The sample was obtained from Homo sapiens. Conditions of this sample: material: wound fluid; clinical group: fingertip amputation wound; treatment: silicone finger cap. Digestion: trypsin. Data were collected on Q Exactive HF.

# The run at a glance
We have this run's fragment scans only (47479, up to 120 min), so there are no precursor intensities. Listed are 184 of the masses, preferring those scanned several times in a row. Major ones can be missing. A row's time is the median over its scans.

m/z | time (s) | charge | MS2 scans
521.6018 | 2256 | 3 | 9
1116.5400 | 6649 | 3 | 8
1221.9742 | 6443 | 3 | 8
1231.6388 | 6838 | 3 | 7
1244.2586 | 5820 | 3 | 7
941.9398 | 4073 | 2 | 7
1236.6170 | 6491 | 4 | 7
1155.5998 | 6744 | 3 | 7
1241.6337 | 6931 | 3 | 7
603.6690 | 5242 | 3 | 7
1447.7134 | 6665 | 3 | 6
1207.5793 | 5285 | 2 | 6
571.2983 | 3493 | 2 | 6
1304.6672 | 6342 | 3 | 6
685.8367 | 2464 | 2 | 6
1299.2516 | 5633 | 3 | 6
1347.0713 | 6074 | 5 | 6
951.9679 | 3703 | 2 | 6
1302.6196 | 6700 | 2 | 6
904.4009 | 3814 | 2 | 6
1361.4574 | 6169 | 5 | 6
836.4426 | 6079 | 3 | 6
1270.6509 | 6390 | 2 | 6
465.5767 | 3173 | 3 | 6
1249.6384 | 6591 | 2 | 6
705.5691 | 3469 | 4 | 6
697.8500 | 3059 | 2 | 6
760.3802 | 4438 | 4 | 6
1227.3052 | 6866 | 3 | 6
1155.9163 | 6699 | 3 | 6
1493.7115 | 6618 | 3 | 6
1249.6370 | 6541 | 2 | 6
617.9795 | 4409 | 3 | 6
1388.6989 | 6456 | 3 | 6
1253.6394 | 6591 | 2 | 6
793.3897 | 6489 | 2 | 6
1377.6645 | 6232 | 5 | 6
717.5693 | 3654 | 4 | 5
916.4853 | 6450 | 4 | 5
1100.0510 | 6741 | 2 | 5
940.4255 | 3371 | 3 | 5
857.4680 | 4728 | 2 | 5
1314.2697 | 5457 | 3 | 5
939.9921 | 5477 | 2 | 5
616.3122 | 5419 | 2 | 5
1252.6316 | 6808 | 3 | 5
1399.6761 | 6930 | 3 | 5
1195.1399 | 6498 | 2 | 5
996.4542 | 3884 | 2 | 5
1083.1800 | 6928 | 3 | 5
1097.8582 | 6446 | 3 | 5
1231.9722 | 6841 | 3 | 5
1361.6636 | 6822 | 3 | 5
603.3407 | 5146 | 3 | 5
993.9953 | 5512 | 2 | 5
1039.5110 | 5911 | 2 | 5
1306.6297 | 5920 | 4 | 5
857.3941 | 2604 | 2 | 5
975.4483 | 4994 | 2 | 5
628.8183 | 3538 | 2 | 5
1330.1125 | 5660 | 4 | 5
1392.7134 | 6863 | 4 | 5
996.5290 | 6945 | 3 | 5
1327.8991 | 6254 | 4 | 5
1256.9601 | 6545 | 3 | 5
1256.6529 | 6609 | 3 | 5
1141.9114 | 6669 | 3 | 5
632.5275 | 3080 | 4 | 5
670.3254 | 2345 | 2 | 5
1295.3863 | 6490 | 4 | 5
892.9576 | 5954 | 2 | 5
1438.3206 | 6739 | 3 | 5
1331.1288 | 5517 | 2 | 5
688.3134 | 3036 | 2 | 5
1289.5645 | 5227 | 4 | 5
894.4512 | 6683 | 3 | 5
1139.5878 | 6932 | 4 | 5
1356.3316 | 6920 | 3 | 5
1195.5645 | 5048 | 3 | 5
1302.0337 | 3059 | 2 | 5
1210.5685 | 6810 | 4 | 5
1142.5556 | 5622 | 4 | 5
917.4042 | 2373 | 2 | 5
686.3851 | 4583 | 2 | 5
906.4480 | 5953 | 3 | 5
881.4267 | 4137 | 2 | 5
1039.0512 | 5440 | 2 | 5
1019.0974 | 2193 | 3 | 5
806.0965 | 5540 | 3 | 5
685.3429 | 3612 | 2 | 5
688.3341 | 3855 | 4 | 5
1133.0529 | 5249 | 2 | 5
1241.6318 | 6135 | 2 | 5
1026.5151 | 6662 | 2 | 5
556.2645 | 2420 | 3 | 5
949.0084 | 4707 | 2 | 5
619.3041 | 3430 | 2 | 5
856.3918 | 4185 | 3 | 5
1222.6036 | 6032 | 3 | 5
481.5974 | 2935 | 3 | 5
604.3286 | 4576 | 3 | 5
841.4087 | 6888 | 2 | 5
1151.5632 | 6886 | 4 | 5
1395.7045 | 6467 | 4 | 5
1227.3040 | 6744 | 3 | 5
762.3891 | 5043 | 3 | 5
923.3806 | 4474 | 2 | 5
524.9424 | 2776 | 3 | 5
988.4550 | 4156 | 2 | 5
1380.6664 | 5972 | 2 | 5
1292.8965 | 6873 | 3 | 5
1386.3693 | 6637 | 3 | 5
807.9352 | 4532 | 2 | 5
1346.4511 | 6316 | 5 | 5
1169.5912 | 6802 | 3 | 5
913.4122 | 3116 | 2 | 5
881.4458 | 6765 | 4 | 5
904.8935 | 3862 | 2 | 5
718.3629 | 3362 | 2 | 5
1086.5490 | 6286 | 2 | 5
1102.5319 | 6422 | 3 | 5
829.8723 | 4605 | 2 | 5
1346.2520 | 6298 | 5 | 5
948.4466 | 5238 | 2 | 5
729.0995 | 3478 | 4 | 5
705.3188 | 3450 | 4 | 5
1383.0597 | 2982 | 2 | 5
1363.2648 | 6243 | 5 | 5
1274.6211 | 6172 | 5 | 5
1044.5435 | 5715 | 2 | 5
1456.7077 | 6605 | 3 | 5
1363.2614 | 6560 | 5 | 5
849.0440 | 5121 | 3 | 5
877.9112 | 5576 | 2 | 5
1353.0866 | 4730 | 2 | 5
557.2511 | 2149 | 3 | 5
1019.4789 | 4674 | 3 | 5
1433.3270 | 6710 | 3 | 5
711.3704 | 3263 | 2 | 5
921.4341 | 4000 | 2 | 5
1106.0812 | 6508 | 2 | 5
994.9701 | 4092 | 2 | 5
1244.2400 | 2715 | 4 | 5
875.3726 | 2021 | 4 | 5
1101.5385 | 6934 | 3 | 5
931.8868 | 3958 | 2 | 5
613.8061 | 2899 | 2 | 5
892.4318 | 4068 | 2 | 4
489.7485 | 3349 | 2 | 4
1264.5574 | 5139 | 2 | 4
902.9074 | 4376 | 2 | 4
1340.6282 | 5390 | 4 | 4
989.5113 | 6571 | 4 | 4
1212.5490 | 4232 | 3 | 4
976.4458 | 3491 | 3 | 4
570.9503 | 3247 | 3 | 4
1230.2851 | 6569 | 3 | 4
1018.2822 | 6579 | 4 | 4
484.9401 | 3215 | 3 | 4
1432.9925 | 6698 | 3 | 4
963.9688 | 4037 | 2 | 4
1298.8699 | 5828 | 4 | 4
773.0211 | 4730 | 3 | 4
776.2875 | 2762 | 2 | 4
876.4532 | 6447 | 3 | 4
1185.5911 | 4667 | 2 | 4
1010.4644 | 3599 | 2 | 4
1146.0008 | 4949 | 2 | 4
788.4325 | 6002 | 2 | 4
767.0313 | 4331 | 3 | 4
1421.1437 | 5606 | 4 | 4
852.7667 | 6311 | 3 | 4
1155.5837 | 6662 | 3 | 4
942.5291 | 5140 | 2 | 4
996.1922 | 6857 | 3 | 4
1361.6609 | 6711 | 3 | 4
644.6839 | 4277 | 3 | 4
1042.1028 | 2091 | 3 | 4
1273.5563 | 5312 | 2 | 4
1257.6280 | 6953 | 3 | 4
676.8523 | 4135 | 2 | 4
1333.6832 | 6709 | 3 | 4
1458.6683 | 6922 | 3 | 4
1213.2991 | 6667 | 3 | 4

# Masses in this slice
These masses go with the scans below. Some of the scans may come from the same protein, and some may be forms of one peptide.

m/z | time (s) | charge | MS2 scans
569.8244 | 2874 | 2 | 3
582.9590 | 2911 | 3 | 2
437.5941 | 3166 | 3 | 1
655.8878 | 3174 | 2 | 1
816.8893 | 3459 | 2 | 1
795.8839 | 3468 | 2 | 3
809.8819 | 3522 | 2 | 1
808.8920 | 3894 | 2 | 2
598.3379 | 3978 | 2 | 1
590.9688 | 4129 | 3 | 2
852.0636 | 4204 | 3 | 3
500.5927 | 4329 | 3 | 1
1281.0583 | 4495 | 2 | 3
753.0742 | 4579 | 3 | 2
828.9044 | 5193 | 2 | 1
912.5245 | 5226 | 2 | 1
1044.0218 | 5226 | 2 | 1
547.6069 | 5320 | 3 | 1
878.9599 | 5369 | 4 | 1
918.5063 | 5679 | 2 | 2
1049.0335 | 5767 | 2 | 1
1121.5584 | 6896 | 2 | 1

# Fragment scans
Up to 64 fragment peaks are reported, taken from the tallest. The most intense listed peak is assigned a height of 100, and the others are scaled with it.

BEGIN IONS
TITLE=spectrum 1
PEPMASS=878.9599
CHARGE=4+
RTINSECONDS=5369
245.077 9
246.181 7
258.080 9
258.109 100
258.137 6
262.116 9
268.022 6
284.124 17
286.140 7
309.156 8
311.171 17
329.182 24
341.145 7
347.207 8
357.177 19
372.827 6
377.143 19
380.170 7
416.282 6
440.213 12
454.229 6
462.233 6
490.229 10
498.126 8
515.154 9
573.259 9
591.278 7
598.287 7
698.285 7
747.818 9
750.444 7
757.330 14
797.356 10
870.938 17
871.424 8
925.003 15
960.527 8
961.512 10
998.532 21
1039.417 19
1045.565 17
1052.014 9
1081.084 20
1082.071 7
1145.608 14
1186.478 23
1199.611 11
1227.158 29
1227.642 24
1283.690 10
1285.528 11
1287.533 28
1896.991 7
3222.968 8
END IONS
Top hit: ADAVTLDGGFIYEAGLAPYKLRPVAAEVYGTER (0.90)
Source protein: Lactotransferrin (LTF, P02788)
Matched peaks: 462.233 is y4+ | 925.003 is y16++ | 960.527 is y17++ +A | 1045.565 is y19++ +GL | 1081.084 is y20++ +A | 1145.608 is y21++ +E | 1227.158 is y22++ +Y | 1283.690 is y23++ +I | 258.109 is b3+ +ADA | 357.177 is b4+ +V | 440.213 is b5-H2O+ | 329.182 is a4+ | 262.116 is int. GGF | 286.140 is int. DAV

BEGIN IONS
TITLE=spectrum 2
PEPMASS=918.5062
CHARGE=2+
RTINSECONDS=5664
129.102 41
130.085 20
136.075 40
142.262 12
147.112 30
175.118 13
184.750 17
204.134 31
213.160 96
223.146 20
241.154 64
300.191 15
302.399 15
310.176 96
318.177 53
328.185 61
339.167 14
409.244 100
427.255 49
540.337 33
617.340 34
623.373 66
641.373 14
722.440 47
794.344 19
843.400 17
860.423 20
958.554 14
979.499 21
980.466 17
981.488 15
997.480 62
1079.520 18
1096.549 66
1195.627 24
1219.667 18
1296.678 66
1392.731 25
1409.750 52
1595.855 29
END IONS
Top hit: (ac)-VVSVLTVVHQDWLNGK (0.90)
Source protein: Immunoglobulin heavy constant gamma 2 (IGHG2, P01859)
Matched peaks: 147.112 is y1+ +K | 204.134 is y2+ +G | 318.177 is y3+ +N | 617.340 is y5+ +WL | 860.423 is y7+ +QD | 997.480 is y8+ +H | 1096.549 is y9+ +V | 1195.627 is y10+ +V | 1296.678 is y11+ +T | 1409.750 is y12+ +L | 1595.855 is y14+ +SV | 241.154 is b2+ +(ac)-VV | 328.185 is b3+ +S | 427.255 is b4+ +V | 540.337 is b5+ +L | 1219.667 is b11+ | 129.102 is y1-H2O+ | 130.085 is y1-NH3+ | 843.400 is y7-NH3+ | 980.466 is y8-NH3+ | 1079.520 is y9-NH3+ | 1392.731 is y12-NH3+ | 223.146 is b2-H2O+ | 310.176 is b3-H2O+ | 409.244 is b4-H2O+ | 623.373 is b6-H2O+ | 722.440 is b7-H2O+ | 213.160 is a2+ | 300.191 is a3+

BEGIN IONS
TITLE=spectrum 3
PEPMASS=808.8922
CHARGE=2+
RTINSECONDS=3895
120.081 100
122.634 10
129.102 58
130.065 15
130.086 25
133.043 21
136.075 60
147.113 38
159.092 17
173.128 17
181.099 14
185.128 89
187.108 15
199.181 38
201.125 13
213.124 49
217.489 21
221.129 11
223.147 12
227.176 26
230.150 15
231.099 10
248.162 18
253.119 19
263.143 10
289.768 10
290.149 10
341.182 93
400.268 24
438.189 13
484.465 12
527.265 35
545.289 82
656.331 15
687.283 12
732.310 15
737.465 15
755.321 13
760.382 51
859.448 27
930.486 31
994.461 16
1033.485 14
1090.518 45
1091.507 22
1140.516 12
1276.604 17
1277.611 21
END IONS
Top hit: (+26)-SVQWC(cam)AVSQPEATK (0.85)
Source protein: Lactotransferrin (LTF, P02788)
Matched peaks: 147.113 is y1+ +K | 248.162 is y2+ +T | 545.289 is y5+ +PEA | 760.382 is y7+ +SQ | 859.448 is y8+ +V | 930.486 is y9+ +A | 1090.518 is y10+ +C(cam) | 1276.604 is y11+ +W | 213.124 is b2+ +(+26)-SV | 341.182 is b3+ +Q | 527.265 is b4+ +W | 687.283 is b5+ +C(cam) | 129.102 is y1-H2O+ | 130.086 is y1-NH3+ | 230.150 is y2-H2O+ | 656.331 is y6-NH3+ | 185.128 is a2+ | 187.108 is int. VS | 133.043 is immonium C(cam) | 159.092 is immonium W | 1277.611 is y11+ M+1

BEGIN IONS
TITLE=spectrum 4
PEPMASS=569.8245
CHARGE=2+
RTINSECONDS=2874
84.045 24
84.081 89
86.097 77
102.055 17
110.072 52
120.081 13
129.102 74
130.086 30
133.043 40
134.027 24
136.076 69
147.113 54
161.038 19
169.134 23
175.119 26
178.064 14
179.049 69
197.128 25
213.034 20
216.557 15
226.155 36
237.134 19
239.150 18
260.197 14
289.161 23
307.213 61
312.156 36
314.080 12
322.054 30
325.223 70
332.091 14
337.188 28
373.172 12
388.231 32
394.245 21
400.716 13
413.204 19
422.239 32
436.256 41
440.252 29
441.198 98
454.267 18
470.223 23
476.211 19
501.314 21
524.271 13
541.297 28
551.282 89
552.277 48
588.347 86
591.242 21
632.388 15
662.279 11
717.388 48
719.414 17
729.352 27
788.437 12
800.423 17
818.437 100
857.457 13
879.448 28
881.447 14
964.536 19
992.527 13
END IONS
Top hit: none found

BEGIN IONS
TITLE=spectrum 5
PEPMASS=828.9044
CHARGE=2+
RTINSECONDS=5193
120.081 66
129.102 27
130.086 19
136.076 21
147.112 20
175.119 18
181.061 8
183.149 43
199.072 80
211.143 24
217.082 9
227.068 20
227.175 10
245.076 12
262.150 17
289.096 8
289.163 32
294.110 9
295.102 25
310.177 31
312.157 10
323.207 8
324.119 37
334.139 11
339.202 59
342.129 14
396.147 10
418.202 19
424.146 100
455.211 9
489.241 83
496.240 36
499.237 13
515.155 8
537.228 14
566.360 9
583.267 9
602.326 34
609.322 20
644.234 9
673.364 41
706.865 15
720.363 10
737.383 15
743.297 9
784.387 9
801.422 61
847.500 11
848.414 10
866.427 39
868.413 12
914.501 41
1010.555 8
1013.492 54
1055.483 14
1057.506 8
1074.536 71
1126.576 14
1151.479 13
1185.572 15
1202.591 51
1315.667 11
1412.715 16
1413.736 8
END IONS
Top hit: (ac)-DSPIQC(cam)IQAIAENR (0.85)
Source protein: Lactotransferrin (LTF, P02788)
Matched peaks: 175.119 is y1+ +R | 289.163 is y2+ +N | 418.202 is y3+ +E | 489.241 is y4+ +A | 602.326 is y5+ +I | 673.364 is y6+ +A | 801.422 is y7+ +Q | 914.501 is y8+ +I | 1074.536 is y9+ +C(cam) | 1202.591 is y10+ +Q | 1315.667 is y11+ +I | 1412.715 is y12+ +P | 706.865 is y12++ | 245.076 is b2+ +(ac)-DS | 342.129 is b3+ +P | 455.211 is b4+ +I | 583.267 is b5+ +Q | 743.297 is b6+ +C(cam) | 1055.483 is b9+ +IQA | 784.387 is y7-NH3+ | 1057.506 is y9-NH3+ | 1185.572 is y10-NH3+ | 227.068 is b2-H2O+ | 324.119 is b3-H2O+ | 217.082 is a2+ | 183.149 is int. PI-CO | 211.143 is int. PI | 289.096 is int. QC(cam) | 339.202 is int. PIQ

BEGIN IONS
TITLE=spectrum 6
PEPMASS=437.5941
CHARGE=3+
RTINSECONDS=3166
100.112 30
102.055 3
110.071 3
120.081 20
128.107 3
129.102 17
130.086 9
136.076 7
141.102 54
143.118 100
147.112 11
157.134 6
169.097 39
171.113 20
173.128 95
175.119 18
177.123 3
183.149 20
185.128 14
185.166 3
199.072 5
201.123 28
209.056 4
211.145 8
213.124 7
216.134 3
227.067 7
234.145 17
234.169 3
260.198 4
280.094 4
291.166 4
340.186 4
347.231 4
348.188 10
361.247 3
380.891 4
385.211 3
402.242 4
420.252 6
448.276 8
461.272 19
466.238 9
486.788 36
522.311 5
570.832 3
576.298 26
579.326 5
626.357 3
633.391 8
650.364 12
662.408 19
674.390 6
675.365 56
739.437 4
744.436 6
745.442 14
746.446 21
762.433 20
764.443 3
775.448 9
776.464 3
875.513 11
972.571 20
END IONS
Top hit: GLPAPIEK(cam)TISK (0.90)
Source protein: Immunoglobulin heavy constant gamma 2 (IGHG2, P01859)
Matched peaks: 147.112 is y1+ +K | 234.145 is y2+ +S | 347.231 is y3+ +I | 448.276 is y4+ +T | 633.391 is y5+ +K(cam) | 762.433 is y6+ +E | 875.513 is y7+ +I | 972.571 is y8+ +P | 486.788 is y8++ | 522.311 is y9++ +A | 570.832 is y10++ +P | 380.891 is y10+++ | 171.113 is b2+ +GL | 129.102 is y1-H2O+ | 130.086 is y1-NH3+ | 216.134 is y2-H2O+ | 744.436 is y6-H2O+ | 143.118 is a2+ | 340.186 is int. PIE | 739.437 is int. PIEK(cam)TI | 102.055 is immonium E

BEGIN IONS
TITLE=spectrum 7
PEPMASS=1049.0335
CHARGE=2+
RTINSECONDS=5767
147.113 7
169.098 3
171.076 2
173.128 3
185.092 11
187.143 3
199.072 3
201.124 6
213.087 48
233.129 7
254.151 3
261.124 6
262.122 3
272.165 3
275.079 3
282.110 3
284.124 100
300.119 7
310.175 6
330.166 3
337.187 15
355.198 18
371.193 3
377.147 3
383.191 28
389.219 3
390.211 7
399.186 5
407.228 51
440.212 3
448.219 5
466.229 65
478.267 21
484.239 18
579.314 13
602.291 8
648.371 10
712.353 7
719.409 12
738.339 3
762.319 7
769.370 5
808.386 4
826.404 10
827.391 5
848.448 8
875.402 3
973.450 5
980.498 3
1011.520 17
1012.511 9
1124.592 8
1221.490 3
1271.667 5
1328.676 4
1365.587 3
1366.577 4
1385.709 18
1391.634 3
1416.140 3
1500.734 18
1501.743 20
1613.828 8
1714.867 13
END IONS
Top hit: (+26)-ADAVTLDGGFIYEAGLAPYK (0.90)
Source protein: Lactotransferrin (LTF, P02788)
Matched peaks: 147.113 is y1+ +K | 310.175 is y2+ +Y | 407.228 is y3+ +P | 478.267 is y4+ +A | 648.371 is y6+ +GL | 719.409 is y7+ +A | 848.448 is y8+ +E | 1011.520 is y9+ +Y | 1124.592 is y10+ +I | 1271.667 is y11+ +F | 1328.676 is y12+ +G | 1385.709 is y13+ +G | 1500.734 is y14+ +D | 1613.828 is y15+ +L | 1714.867 is y16+ +T | 213.087 is b2+ +(+26)-AD | 284.124 is b3+ +A | 383.191 is b4+ +V | 484.239 is b5+ +T | 712.353 is b7+ +LD | 769.370 is b8+ +G | 826.404 is b9+ +G | 973.450 is b10+ +F | 389.219 is y3-H2O+ | 466.229 is b5-H2O+ | 579.314 is b6-H2O+ | 808.386 is b9-H2O+ | 185.092 is a2+ | 355.198 is a4+ | 169.098 is int. AP | 173.128 is int. VT-CO | 201.124 is int. VT | 233.129 is int. PY-CO | 261.124 is int. PY | 330.166 is int. TLD | 371.193 is int. EAGL | 377.147 is int. DGGF | 1501.743 is y14+ M+1

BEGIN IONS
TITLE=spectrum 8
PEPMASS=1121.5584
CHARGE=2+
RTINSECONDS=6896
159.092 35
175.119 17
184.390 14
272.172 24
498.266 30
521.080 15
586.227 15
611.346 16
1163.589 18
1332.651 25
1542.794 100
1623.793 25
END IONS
Top hit: Q(deam)PRC(cam)GVPDVAQFVLTEGNPR at M+1 (0.35) / QPRC(cam)GVPDVAQFVLTEGN(deam)PR at M+1 (0.10) / QPRC(cam)GVPDVAQ(deam)FVLTEGNPR at M+1 (0.05) / QPRC(cam)GVPDVAQFVLTEGNPR at M+2 (0.05)
Deamidation and a 13C precursor both add about 1 Da.
Source protein: Interstitial collagenase (MMP1, P03956), if the peptide is right
Matched peaks for the first candidate: 175.119 is y1+ +R | 272.172 is y2+ +P | 1542.794 is y14+

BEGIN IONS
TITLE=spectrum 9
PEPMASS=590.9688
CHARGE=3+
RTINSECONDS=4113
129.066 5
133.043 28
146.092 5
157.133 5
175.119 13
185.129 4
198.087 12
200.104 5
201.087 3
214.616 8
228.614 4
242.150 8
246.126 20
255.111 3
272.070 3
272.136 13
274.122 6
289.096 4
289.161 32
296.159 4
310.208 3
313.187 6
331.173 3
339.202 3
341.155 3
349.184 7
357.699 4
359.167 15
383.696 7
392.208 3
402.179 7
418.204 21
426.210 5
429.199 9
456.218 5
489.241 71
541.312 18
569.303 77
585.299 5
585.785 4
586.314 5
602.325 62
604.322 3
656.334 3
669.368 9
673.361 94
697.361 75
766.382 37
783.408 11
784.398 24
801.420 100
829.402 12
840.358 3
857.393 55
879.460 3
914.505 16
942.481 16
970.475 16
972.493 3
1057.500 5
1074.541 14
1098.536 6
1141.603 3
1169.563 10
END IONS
Relative to scan 5, this peptide measures about 114.09 Da heavier. Shared peaks include that scan's y2+, y3+, y4+, y5+, y6+, y7+, y8+ and y9+. Shifted by that mass: that scan's b2+ to 359.167 (b3+ here), b3+ to 456.218 (b4+ here), b4+ to 569.303 (b5+ here), b5+ to 697.361 (b6+ here), b6+ to 857.393 (b7+ here).
Top hit: RDSPIQC(cam)IQAIAENR (0.99)
Source protein: Lactotransferrin (LTF, P02788)
Matched peaks: 175.119 is y1+ +R | 289.161 is y2+ +N | 418.204 is y3+ +E | 489.241 is y4+ +A | 602.325 is y5+ +I | 673.361 is y6+ +A | 801.420 is y7+ +Q | 914.505 is y8+ +I | 1074.541 is y9+ +C(cam) | 272.136 is b2+ +RD | 359.167 is b3+ +S | 456.218 is b4+ +P | 228.614 is b4++ | 569.303 is b5+ +I | 697.361 is b6+ +Q | 349.184 is b6++ | 857.393 is b7+ +C(cam) | 429.199 is b7++ | 970.475 is b8+ +I | 1098.536 is b9+ +Q | 1169.563 is b10+ +A | 656.334 is y6-NH3+ | 783.408 is y7-H2O+ | 784.398 is y7-NH3+ | 392.208 is y7-H2O++ | 1057.500 is y9-NH3+ | 255.111 is b2-NH3+ | 341.155 is b3-H2O+ | 840.358 is b7-NH3+ | 331.173 is a3+ | 541.312 is a5+ | 669.368 is a6+ | 829.402 is a7+ | 942.481 is a8+ | 157.133 is int. AI-CO | 185.129 is int. AI | 200.104 is int. QA | 201.087 is int. AE | 242.150 is int. IQ | 246.126 is int. C(cam)I-CO | 274.122 is int. C(cam)I | 289.096 is int. QC(cam) | 313.187 is int. IQA | 339.202 is int. PIQ | 402.179 is int. IQC(cam) | 133.043 is immonium C(cam)

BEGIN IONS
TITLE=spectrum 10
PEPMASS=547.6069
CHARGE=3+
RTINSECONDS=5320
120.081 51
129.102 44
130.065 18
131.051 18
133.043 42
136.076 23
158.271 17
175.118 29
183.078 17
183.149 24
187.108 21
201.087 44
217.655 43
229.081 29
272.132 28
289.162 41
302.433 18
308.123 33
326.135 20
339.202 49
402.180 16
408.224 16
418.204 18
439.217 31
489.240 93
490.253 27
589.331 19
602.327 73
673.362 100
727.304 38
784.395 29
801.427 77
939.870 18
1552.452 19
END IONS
Against scan 5, the neutral mass is about 16.00 Da lighter. Recurring here: scan 5's y1+, y2+, y3+, y4+, y5+, y6+ and y7+. Moved by the same mass: that scan's b2+ to 229.081, b3+ to 326.135, b4+ to 439.217, b6+ to 727.304.
Top hit: (+26)-DSPIQC(cam)IQAIAENR (0.90)
Source protein: Lactotransferrin (LTF, P02788)
Matched peaks: 175.118 is y1+ +R | 289.162 is y2+ +N | 418.204 is y3+ +E | 489.240 is y4+ +A | 602.327 is y5+ +I | 673.362 is y6+ +A | 801.427 is y7+ +Q | 229.081 is b2+ +(+26)-DS | 326.135 is b3+ +P | 439.217 is b4+ +I | 727.304 is b6+ +QC(cam) | 272.132 is y2-NH3+ | 784.395 is y7-NH3+ | 308.123 is b3-H2O+ | 201.087 is a2+ | 339.202 is int. PIQ | 402.180 is int. IQC(cam) | 133.043 is immonium C(cam)

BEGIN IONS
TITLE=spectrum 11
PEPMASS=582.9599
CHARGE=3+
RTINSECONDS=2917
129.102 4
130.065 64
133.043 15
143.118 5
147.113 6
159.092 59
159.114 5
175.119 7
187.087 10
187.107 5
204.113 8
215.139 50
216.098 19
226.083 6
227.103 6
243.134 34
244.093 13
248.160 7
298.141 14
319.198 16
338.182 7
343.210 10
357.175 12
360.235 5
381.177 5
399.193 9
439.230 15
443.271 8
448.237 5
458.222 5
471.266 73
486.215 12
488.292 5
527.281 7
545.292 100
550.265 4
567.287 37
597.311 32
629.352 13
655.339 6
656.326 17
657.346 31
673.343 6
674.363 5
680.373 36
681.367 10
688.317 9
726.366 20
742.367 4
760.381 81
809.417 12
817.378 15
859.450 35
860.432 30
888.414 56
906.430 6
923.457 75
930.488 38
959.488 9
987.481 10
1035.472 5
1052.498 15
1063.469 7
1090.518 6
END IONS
Compared with scan 3, the neutral mass is about 130.09 Da heavier. The peaks in common include scan 3's y1+, y2+, y5+, y7+, y8+, y9+ and y10+. Shifted by that mass: scan 3's b2+ to 343.210 (b3+ here), b3+ to 471.266 (b4+ here), b4+ to 657.346 (b5+ here), b5+ to 817.378 (b6+ here).
Top hit: RSVQWC(cam)AVSQPEATK (0.99)
Source protein: Lactotransferrin (LTF, P02788)
Matched peaks: 147.113 is y1+ +K | 248.160 is y2+ +T | 319.198 is y3+ +A | 448.237 is y4+ +E | 545.292 is y5+ +P | 760.381 is y7+ +SQ | 859.450 is y8+ +V | 930.488 is y9+ +A | 1090.518 is y10+ +C(cam) | 343.210 is b3+ +RSV | 471.266 is b4+ +Q | 657.346 is b5+ +W | 817.378 is b6+ +C(cam) | 888.414 is b7+ +A | 987.481 is b8+ +V | 129.102 is y1-H2O+ | 527.281 is y5-H2O+ | 655.339 is y6-H2O+ | 656.326 is y6-NH3+ | 742.367 is y7-H2O+ | 443.271 is a4+ | 629.352 is a5+ | 959.488 is a8+ | 159.114 is int. SV-CO | 187.107 is int. SV | 216.098 is int. SQ | 227.103 is int. PE | 298.141 is int. PEA | 133.043 is immonium C(cam) | 159.092 is immonium W

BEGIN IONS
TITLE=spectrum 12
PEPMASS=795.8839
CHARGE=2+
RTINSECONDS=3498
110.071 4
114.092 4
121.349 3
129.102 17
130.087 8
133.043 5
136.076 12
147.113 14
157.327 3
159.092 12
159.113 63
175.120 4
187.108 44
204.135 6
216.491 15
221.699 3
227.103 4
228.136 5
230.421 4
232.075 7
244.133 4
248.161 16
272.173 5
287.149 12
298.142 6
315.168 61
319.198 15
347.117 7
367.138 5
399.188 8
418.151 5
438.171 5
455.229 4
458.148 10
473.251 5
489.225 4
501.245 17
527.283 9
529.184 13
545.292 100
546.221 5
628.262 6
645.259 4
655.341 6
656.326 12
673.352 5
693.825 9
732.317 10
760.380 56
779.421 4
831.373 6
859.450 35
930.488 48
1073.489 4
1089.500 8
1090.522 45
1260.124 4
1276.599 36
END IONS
Compared with scan 3, the neutral mass is about 26.02 Da lighter. Shared peaks include that scan's y1+, y2+, y5+, y7+, y8+, y9+, y10+ and y11+. Moved by the same mass: scan 3's b2+ to 187.108, b3+ to 315.168, b4+ to 501.245.
Top hit: SVQWC(cam)AVSQPEATK (0.99)
Source protein: Lactotransferrin (LTF, P02788)
Matched peaks: 147.113 is y1+ +K | 248.161 is y2+ +T | 319.198 is y3+ +A | 545.292 is y5+ +PE | 673.352 is y6+ +Q | 760.380 is y7+ +S | 859.450 is y8+ +V | 930.488 is y9+ +A | 1090.522 is y10+ +C(cam) | 1276.599 is y11+ +W | 187.108 is b2+ +SV | 315.168 is b3+ +Q | 501.245 is b4+ +W | 732.317 is b6+ +C(cam)A | 831.373 is b7+ +V | 129.102 is y1-H2O+ | 130.087 is y1-NH3+ | 527.283 is y5-H2O+ | 655.341 is y6-H2O+ | 656.326 is y6-NH3+ | 1073.489 is y10-NH3+ | 693.825 is y12-H2O++ | 298.142 is b3-NH3+ | 159.113 is a2+ | 473.251 is a4+ | 227.103 is int. PE | 228.136 is int. VQ | 232.075 is int. C(cam)A | 347.117 is int. WC(cam) | 399.188 is int. PEAT | 418.151 is int. WC(cam)A | 133.043 is immonium C(cam) | 159.092 is immonium W

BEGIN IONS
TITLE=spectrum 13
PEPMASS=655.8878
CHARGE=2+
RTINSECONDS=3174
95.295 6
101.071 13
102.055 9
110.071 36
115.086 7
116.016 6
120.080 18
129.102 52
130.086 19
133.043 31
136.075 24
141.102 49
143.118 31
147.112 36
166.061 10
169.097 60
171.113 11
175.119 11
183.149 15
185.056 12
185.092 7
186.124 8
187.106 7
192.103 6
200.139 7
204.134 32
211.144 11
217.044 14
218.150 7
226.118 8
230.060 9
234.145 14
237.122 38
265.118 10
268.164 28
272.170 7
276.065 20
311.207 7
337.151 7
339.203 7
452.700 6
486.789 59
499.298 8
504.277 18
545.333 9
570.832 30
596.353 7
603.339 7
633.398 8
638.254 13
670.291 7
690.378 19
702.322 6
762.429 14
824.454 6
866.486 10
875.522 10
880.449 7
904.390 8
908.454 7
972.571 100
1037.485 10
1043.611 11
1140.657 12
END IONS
The same neutral mass as scan 6, at another charge and at about the same time. Recurring here: that scan's y1+, y2+, y5+, y6+, y7+, y8+, y8++ and y10++.
Top hit: GLPAPIEK(cam)TISK (0.70)
Source protein: Immunoglobulin heavy constant gamma 2 (IGHG2, P01859), if the peptide is right
Matched peaks: 147.112 is y1+ +K | 234.145 is y2+ +S | 633.398 is y5+ +K(cam)TI | 762.429 is y6+ +E | 875.522 is y7+ +I | 972.571 is y8+ +P | 486.789 is y8++ | 1043.611 is y9+ +A | 1140.657 is y10+ +P | 570.832 is y10++ | 171.113 is b2+ +GL | 268.164 is b3+ +P | 339.203 is b4+ +A | 129.102 is y1-H2O+ | 130.086 is y1-NH3+ | 143.118 is a2+ | 311.207 is a4+ | 102.055 is immonium E

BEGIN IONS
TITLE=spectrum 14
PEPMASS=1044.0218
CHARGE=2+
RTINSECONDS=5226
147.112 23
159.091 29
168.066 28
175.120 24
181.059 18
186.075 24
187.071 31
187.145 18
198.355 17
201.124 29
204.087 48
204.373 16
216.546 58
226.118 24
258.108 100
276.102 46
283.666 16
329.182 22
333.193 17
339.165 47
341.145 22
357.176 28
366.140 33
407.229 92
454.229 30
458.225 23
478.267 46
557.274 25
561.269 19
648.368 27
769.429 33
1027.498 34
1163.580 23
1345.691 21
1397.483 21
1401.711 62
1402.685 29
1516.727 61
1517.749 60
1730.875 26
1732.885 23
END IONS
Top hit: no peptide assigned

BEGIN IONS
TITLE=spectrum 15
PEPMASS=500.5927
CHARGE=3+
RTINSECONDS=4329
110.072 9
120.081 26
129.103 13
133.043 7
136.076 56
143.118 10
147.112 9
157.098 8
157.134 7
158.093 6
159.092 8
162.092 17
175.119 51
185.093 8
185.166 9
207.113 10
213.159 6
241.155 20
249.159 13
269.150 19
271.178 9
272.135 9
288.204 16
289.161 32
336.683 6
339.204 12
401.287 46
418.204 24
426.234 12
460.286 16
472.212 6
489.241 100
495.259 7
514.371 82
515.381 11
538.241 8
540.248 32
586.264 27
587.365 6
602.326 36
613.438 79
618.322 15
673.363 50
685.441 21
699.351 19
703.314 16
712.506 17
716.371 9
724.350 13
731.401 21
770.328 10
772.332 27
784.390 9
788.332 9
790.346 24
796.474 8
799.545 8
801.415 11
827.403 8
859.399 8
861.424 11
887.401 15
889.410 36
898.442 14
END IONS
Compared with scan 9, this peptide measures about 271.13 Da lighter. Shared peaks include that scan's y1+, y2+, y3+, y4+, y5+, y6+ and y7+. Shifted by that mass: that scan's b4+ to 185.093 (b2+ here), b6+ to 426.234 (b4+ here), b7+ to 586.264 (b5+ here), b8+ to 699.351 (b6+ here), b9+ to 827.403 (b7+ here).
Top hit: SPIQC(cam)IQAIAENR (0.99)
Source protein: Lactotransferrin (LTF, P02788)
Matched peaks: 175.119 is y1+ +R | 289.161 is y2+ +N | 418.204 is y3+ +E | 489.241 is y4+ +A | 602.326 is y5+ +I | 673.363 is y6+ +A | 801.415 is y7+ +Q | 185.093 is b2+ +SP | 426.234 is b4+ +IQ | 586.264 is b5+ +C(cam) | 699.351 is b6+ +I | 827.403 is b7+ +Q | 898.442 is b8+ +A | 158.093 is y1-NH3+ | 272.135 is y2-NH3+ | 472.212 is y4-NH3+ | 784.390 is y7-NH3+ | 157.098 is a2+ | 339.204 is int. PIQ | 133.043 is immonium C(cam)

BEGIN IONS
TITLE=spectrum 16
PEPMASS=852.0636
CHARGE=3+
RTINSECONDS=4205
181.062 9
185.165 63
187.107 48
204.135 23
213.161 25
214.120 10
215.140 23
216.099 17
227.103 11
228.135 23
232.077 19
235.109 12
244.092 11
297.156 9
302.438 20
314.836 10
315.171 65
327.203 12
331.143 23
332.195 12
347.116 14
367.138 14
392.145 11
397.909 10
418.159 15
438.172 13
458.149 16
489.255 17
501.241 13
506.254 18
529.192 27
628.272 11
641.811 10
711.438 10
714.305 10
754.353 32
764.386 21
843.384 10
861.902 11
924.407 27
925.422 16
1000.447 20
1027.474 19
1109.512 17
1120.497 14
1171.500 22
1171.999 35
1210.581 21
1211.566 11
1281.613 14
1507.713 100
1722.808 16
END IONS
Top hit: SVQWC(cam)AVSQPEATK(cm)C(cam)FQWQR (0.40)
Source protein: Lactotransferrin (LTF, P02788), if the peptide is right
Matched peaks: 489.255 is y3+ +WQR | 764.386 is y5+ +FQ | 924.407 is y6+ +C(cam) | 1211.566 is y8+ +TK(cm) | 641.811 is y9++ +A | 1027.474 is y16++ | 1120.497 is y17++ +W | 187.107 is b2+ +SV | 315.171 is b3+ +Q | 501.241 is b4+ +W | 297.156 is b3-H2O+ | 714.305 is b6-H2O+ | 331.143 is int. C(cam)AV

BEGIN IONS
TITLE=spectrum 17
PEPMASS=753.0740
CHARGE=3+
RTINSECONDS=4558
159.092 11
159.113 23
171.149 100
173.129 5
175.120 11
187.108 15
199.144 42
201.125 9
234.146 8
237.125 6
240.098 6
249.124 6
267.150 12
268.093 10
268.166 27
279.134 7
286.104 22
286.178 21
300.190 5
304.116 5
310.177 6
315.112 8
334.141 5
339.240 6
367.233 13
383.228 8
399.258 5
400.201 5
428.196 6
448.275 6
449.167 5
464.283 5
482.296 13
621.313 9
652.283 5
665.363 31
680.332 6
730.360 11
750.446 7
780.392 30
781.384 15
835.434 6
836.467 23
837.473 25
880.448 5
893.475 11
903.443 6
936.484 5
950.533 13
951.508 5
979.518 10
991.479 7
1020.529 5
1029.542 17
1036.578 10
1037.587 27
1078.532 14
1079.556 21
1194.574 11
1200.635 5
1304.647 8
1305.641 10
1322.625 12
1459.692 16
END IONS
Top hit: VVSVLTVVHQDWLNGK(carb)EYK (0.35)
Source protein: Immunoglobulin heavy constant gamma 2 (IGHG2, P01859), if the peptide is right
Matched peaks: 310.177 is y2+ +YK | 781.384 is y6+ | 780.392 is y12++ | 880.448 is y14++ +TV | 1079.556 is y18++ | 199.144 is b2+ +VV | 286.178 is b3+ +S | 1305.641 is y10-H2O+ | 268.166 is b3-H2O+ | 367.233 is b4-H2O+ | 171.149 is a2+ | 300.190 is int. SVL | 399.258 is int. VSVL | 159.092 is immonium W

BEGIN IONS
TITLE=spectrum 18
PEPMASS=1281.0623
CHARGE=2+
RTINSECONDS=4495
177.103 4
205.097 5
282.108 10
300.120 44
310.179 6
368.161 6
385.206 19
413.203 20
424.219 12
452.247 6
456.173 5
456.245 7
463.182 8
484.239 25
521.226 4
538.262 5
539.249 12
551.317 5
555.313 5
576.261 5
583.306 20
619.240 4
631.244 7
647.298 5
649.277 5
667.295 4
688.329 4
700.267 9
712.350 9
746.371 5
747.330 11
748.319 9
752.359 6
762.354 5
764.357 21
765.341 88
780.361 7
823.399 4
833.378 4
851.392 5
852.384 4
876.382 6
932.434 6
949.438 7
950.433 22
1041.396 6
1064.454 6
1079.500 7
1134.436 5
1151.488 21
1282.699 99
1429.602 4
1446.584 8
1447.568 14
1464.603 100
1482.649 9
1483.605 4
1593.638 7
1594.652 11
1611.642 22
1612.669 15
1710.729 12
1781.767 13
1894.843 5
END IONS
Top hit: GFYPSDISVEWESNGQPEN(deam)NYK (0.75) / GFYPSDISVEWESN(deam)GQPENNYK (0.20)
Too few site-determining ions to place the modification firmly.
Source protein: Immunoglobulin heavy constant gamma 2 (IGHG2, P01859)
Matched peaks for the first candidate: 310.179 is y2+ +YK | 424.219 is y3+ +N | 539.249 is y4+ +N(deam) | 765.341 is y6+ +PE | 950.433 is y8+ +GQ | 1064.454 is y9+ +N | 1151.488 is y10+ +S | 1781.767 is y15+ | 1894.843 is y16+ +I | 205.097 is b2+ +GF | 368.161 is b3+ +Y | 780.361 is b7+ | 747.330 is y6-H2O+ | 748.319 is y6-NH3+ | 876.382 is y7-NH3+ | 762.354 is b7-H2O+ | 1594.652 is b14-NH3+ | 177.103 is a2+ | 752.359 is a7+ | 282.108 is int. PSD-H2O | 300.120 is int. PSD | 413.203 is int. PSDI | 456.173 is int. PEN(deam)N | 463.182 is int. YPSD | 619.240 is int. PEN(deam)NY

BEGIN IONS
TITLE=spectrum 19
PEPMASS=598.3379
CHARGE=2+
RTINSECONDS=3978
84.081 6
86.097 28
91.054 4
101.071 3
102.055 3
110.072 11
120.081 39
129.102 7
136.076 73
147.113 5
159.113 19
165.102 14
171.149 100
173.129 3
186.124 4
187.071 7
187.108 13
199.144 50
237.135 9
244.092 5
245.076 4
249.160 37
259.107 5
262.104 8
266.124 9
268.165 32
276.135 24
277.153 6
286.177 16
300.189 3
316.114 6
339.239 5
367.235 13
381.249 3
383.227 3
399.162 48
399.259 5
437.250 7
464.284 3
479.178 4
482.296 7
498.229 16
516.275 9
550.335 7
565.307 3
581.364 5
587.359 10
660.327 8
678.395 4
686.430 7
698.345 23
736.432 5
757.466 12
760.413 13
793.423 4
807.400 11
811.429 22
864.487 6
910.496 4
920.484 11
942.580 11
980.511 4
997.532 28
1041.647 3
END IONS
Top hit: VVSVLTVVHQD (0.99)
Source protein: Immunoglobulin heavy constant gamma 2 (IGHG2, P01859)
Matched peaks: 262.104 is y2+ +QD | 399.162 is y3+ +H | 498.229 is y4+ +V | 698.345 is y6+ +TV | 811.429 is y7+ +L | 910.496 is y8+ +V | 997.532 is y9+ +S | 199.144 is b2+ +VV | 286.177 is b3+ +S | 244.092 is y2-H2O+ | 245.076 is y2-NH3+ | 793.423 is y7-H2O+ | 980.511 is y9-NH3+ | 268.165 is b3-H2O+ | 367.235 is b4-H2O+ | 581.364 is b6-H2O+ | 171.149 is a2+ | 159.113 is int. VS-CO | 187.108 is int. VS | 237.135 is int. VH | 266.124 is int. HQ | 300.189 is int. SVL | 399.259 is int. VSVL | 437.250 is int. TVVH | 86.097 is immonium L/I | 101.071 is immonium Q | 110.072 is immonium H

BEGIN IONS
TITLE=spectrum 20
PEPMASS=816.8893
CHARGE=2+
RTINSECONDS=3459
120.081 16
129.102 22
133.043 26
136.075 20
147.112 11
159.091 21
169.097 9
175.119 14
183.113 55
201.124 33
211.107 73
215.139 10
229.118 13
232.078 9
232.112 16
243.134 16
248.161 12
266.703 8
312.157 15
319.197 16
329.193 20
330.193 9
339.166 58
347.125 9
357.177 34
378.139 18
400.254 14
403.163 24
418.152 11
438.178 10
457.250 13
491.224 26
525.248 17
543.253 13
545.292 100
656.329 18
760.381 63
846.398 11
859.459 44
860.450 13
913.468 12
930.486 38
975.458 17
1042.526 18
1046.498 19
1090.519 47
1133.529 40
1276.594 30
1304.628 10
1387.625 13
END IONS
Against scan 12, this peptide measures about 42.01 Da heavier. The peaks in common include that scan's y2+, y3+, y5+, y7+, y8+, y9+, y10+ and y11+. Moved by the same mass: that scan's b2+ to 229.118, b3+ to 357.177, b4+ to 543.253.
Top hit: (ac)-SVQWC(cam)AVSQPEATK (0.80)
Source protein: Lactotransferrin (LTF, P02788), if the peptide is right
Matched peaks: 147.112 is y1+ +K | 248.161 is y2+ +T | 319.197 is y3+ +A | 545.292 is y5+ +PE | 760.381 is y7+ +SQ | 859.459 is y8+ +V | 930.486 is y9+ +A | 1090.519 is y10+ +C(cam) | 1276.594 is y11+ +W | 229.118 is b2+ +(ac)-SV | 357.177 is b3+ +Q | 543.253 is b4+ +W | 129.102 is y1-H2O+ | 656.329 is y6-NH3+ | 913.468 is y9-NH3+ | 1387.625 is y12-NH3+ | 211.107 is b2-H2O+ | 339.166 is b3-H2O+ | 525.248 is b4-H2O+ | 201.124 is a2+ | 418.152 is int. WC(cam)A | 133.043 is immonium C(cam) | 159.091 is immonium W

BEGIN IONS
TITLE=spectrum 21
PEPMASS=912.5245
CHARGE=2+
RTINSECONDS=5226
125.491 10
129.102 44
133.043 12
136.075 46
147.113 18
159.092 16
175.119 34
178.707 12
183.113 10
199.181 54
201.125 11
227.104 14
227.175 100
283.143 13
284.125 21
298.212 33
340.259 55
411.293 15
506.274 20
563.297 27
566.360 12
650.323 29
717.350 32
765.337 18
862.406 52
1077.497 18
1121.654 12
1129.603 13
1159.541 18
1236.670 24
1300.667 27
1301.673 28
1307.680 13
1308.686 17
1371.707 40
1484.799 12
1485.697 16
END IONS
Top hit: LIILANGGPQ(deam)ALVQIM(ox)R (0.65) / LIILAN(deam)GGPQALVQIM(ox)R (0.15)
Too few site-determining ions to place the modification firmly.
Source protein: Junction plakoglobin (JUP, P14923), if the peptide is right
Matched peaks for the first candidate: 175.119 is y1+ +R | 563.297 is y4+ +QIM(ox) | 1129.603 is y10+ | 1300.667 is y12+ +NG | 1371.707 is y13+ +A | 1484.799 is y14+ +L | 227.175 is b2+ +LI | 340.259 is b3+ +I | 1236.670 is y12-CH4SO+ | 199.181 is a2+ | 284.125 is int. GPQ(deam) | 298.212 is int. ILA | 1301.673 is y12+ M+1

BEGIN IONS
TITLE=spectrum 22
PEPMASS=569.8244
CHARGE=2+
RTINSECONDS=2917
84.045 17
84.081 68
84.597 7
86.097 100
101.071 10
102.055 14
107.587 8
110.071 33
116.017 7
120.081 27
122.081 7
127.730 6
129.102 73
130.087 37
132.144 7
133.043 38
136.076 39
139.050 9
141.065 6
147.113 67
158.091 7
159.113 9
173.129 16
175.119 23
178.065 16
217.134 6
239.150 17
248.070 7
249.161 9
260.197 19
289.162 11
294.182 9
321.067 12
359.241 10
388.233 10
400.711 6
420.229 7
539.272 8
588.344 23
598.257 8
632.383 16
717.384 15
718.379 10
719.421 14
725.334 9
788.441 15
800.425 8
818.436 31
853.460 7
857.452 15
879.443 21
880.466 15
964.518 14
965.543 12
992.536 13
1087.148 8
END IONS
Top hit: (+26)-VRGPPVSC(cam)IK (0.70)
Source protein: Lactotransferrin (LTF, P02788), if the peptide is right
Matched peaks: 147.113 is y1+ +K | 260.197 is y2+ +I | 420.229 is y3+ +C(cam) | 800.425 is y7+ | 857.452 is y8+ +G | 632.383 is b6+ | 719.421 is b7+ +S | 879.443 is b8+ +C(cam) | 992.536 is b9+ +I | 129.102 is y1-H2O+ | 130.087 is y1-NH3+ | 294.182 is int. PPV | 84.081 is immonium K-NH3 | 86.097 is immonium L/I | 133.043 is immonium C(cam)

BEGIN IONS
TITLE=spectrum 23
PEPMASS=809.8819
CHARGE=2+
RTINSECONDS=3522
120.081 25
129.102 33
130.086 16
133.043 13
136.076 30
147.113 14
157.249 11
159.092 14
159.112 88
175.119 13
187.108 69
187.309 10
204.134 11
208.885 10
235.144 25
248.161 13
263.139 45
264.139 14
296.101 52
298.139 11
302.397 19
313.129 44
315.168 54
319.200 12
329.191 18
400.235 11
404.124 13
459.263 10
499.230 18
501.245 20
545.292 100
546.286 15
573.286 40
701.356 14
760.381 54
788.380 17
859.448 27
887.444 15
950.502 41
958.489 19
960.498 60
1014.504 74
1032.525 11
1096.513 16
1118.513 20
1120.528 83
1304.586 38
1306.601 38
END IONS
Compared with scan 12, the neutral mass is about 28.00 Da heavier. Recurring here: scan 12's b2+, b3+, b4+, y1+, y2+, y3+ and y5+. Shifted by that mass: scan 12's y7+ to 788.380, y8+ to 887.444, y9+ to 958.489, y10+ to 1118.513, y11+ to 1304.586.
Top hit: SVQWC(cam)AVS(fo)QPEATK (0.60)
Source protein: Lactotransferrin (LTF, P02788), if the peptide is right
Matched peaks: 147.113 is y1+ +K | 248.161 is y2+ +T | 319.200 is y3+ +A | 545.292 is y5+ +PE | 788.380 is y7+ +S(fo)Q | 887.444 is y8+ +V | 958.489 is y9+ +A | 1118.513 is y10+ +C(cam) | 1304.586 is y11+ +W | 187.108 is b2+ +SV | 315.168 is b3+ +Q | 501.245 is b4+ +W | 129.102 is y1-H2O+ | 130.086 is y1-NH3+ | 298.139 is b3-NH3+ | 159.112 is a2+ | 133.043 is immonium C(cam) | 159.092 is immonium W

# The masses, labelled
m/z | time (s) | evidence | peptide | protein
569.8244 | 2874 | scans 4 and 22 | (+26)-VRGPPVSC(cam)IK (uncertain) | LTF, if the peptide is right
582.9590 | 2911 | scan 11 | RSVQWC(cam)AVSQPEATK | LTF
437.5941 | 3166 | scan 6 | GLPAPIEK(cam)TISK | IGHG2
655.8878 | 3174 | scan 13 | GLPAPIEK(cam)TISK (uncertain) | IGHG2, if the peptide is right
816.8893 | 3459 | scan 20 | (ac)-SVQWC(cam)AVSQPEATK (uncertain) | LTF, if the peptide is right
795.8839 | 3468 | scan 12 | SVQWC(cam)AVSQPEATK | LTF
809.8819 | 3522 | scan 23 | SVQWC(cam)AVS(fo)QPEATK (uncertain) | LTF, if the peptide is right
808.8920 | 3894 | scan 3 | (+26)-SVQWC(cam)AVSQPEATK | LTF
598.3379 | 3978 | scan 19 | VVSVLTVVHQD | IGHG2
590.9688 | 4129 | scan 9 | RDSPIQC(cam)IQAIAENR | LTF
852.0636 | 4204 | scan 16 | SVQWC(cam)AVSQPEATK(cm)C(cam)FQWQR (only a guess) | LTF, if the peptide is right
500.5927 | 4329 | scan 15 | SPIQC(cam)IQAIAENR | LTF
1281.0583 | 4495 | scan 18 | GFYPSDISVEWESNGQPEN(deam)NYK (site uncertain) | IGHG2
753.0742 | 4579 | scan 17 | VVSVLTVVHQDWLNGK(carb)EYK (only a guess) | IGHG2, if the peptide is right
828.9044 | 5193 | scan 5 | (ac)-DSPIQC(cam)IQAIAENR | LTF
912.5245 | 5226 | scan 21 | LIILANGGPQ(deam)ALVQIM(ox)R (uncertain) | JUP, if the peptide is right
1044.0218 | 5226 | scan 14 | unknown | -
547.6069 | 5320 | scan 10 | (+26)-DSPIQC(cam)IQAIAENR | LTF
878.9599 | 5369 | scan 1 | ADAVTLDGGFIYEAGLAPYKLRPVAAEVYGTER | LTF
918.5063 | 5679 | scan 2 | (ac)-VVSVLTVVHQDWLNGK | IGHG2
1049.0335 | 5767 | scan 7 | (+26)-ADAVTLDGGFIYEAGLAPYK | LTF
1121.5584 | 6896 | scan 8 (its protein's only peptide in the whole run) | Q(deam)PRC(cam)GVPDVAQFVLTEGNPR at M+1 (only a guess) | MMP1, if the peptide is right (rests on one peptide)

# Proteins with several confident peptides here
- Scans 1, 3, 5, 7, 9, 10, 11, 12 and 15: 7 peptides of Lactotransferrin (LTF, P02788). These scans cover residues 23-37 and 58-105 of its 710 residues. Scans 16, 20, 22 and 23 may belong here too.
- Scans 2, 6, 18 and 19: 4 peptides of Immunoglobulin heavy constant gamma 2 (IGHG2, P01859). These scans cover residues 181-196, 206-217 and 250-271 of its 395 residues. Scans 13 and 17 may belong here too.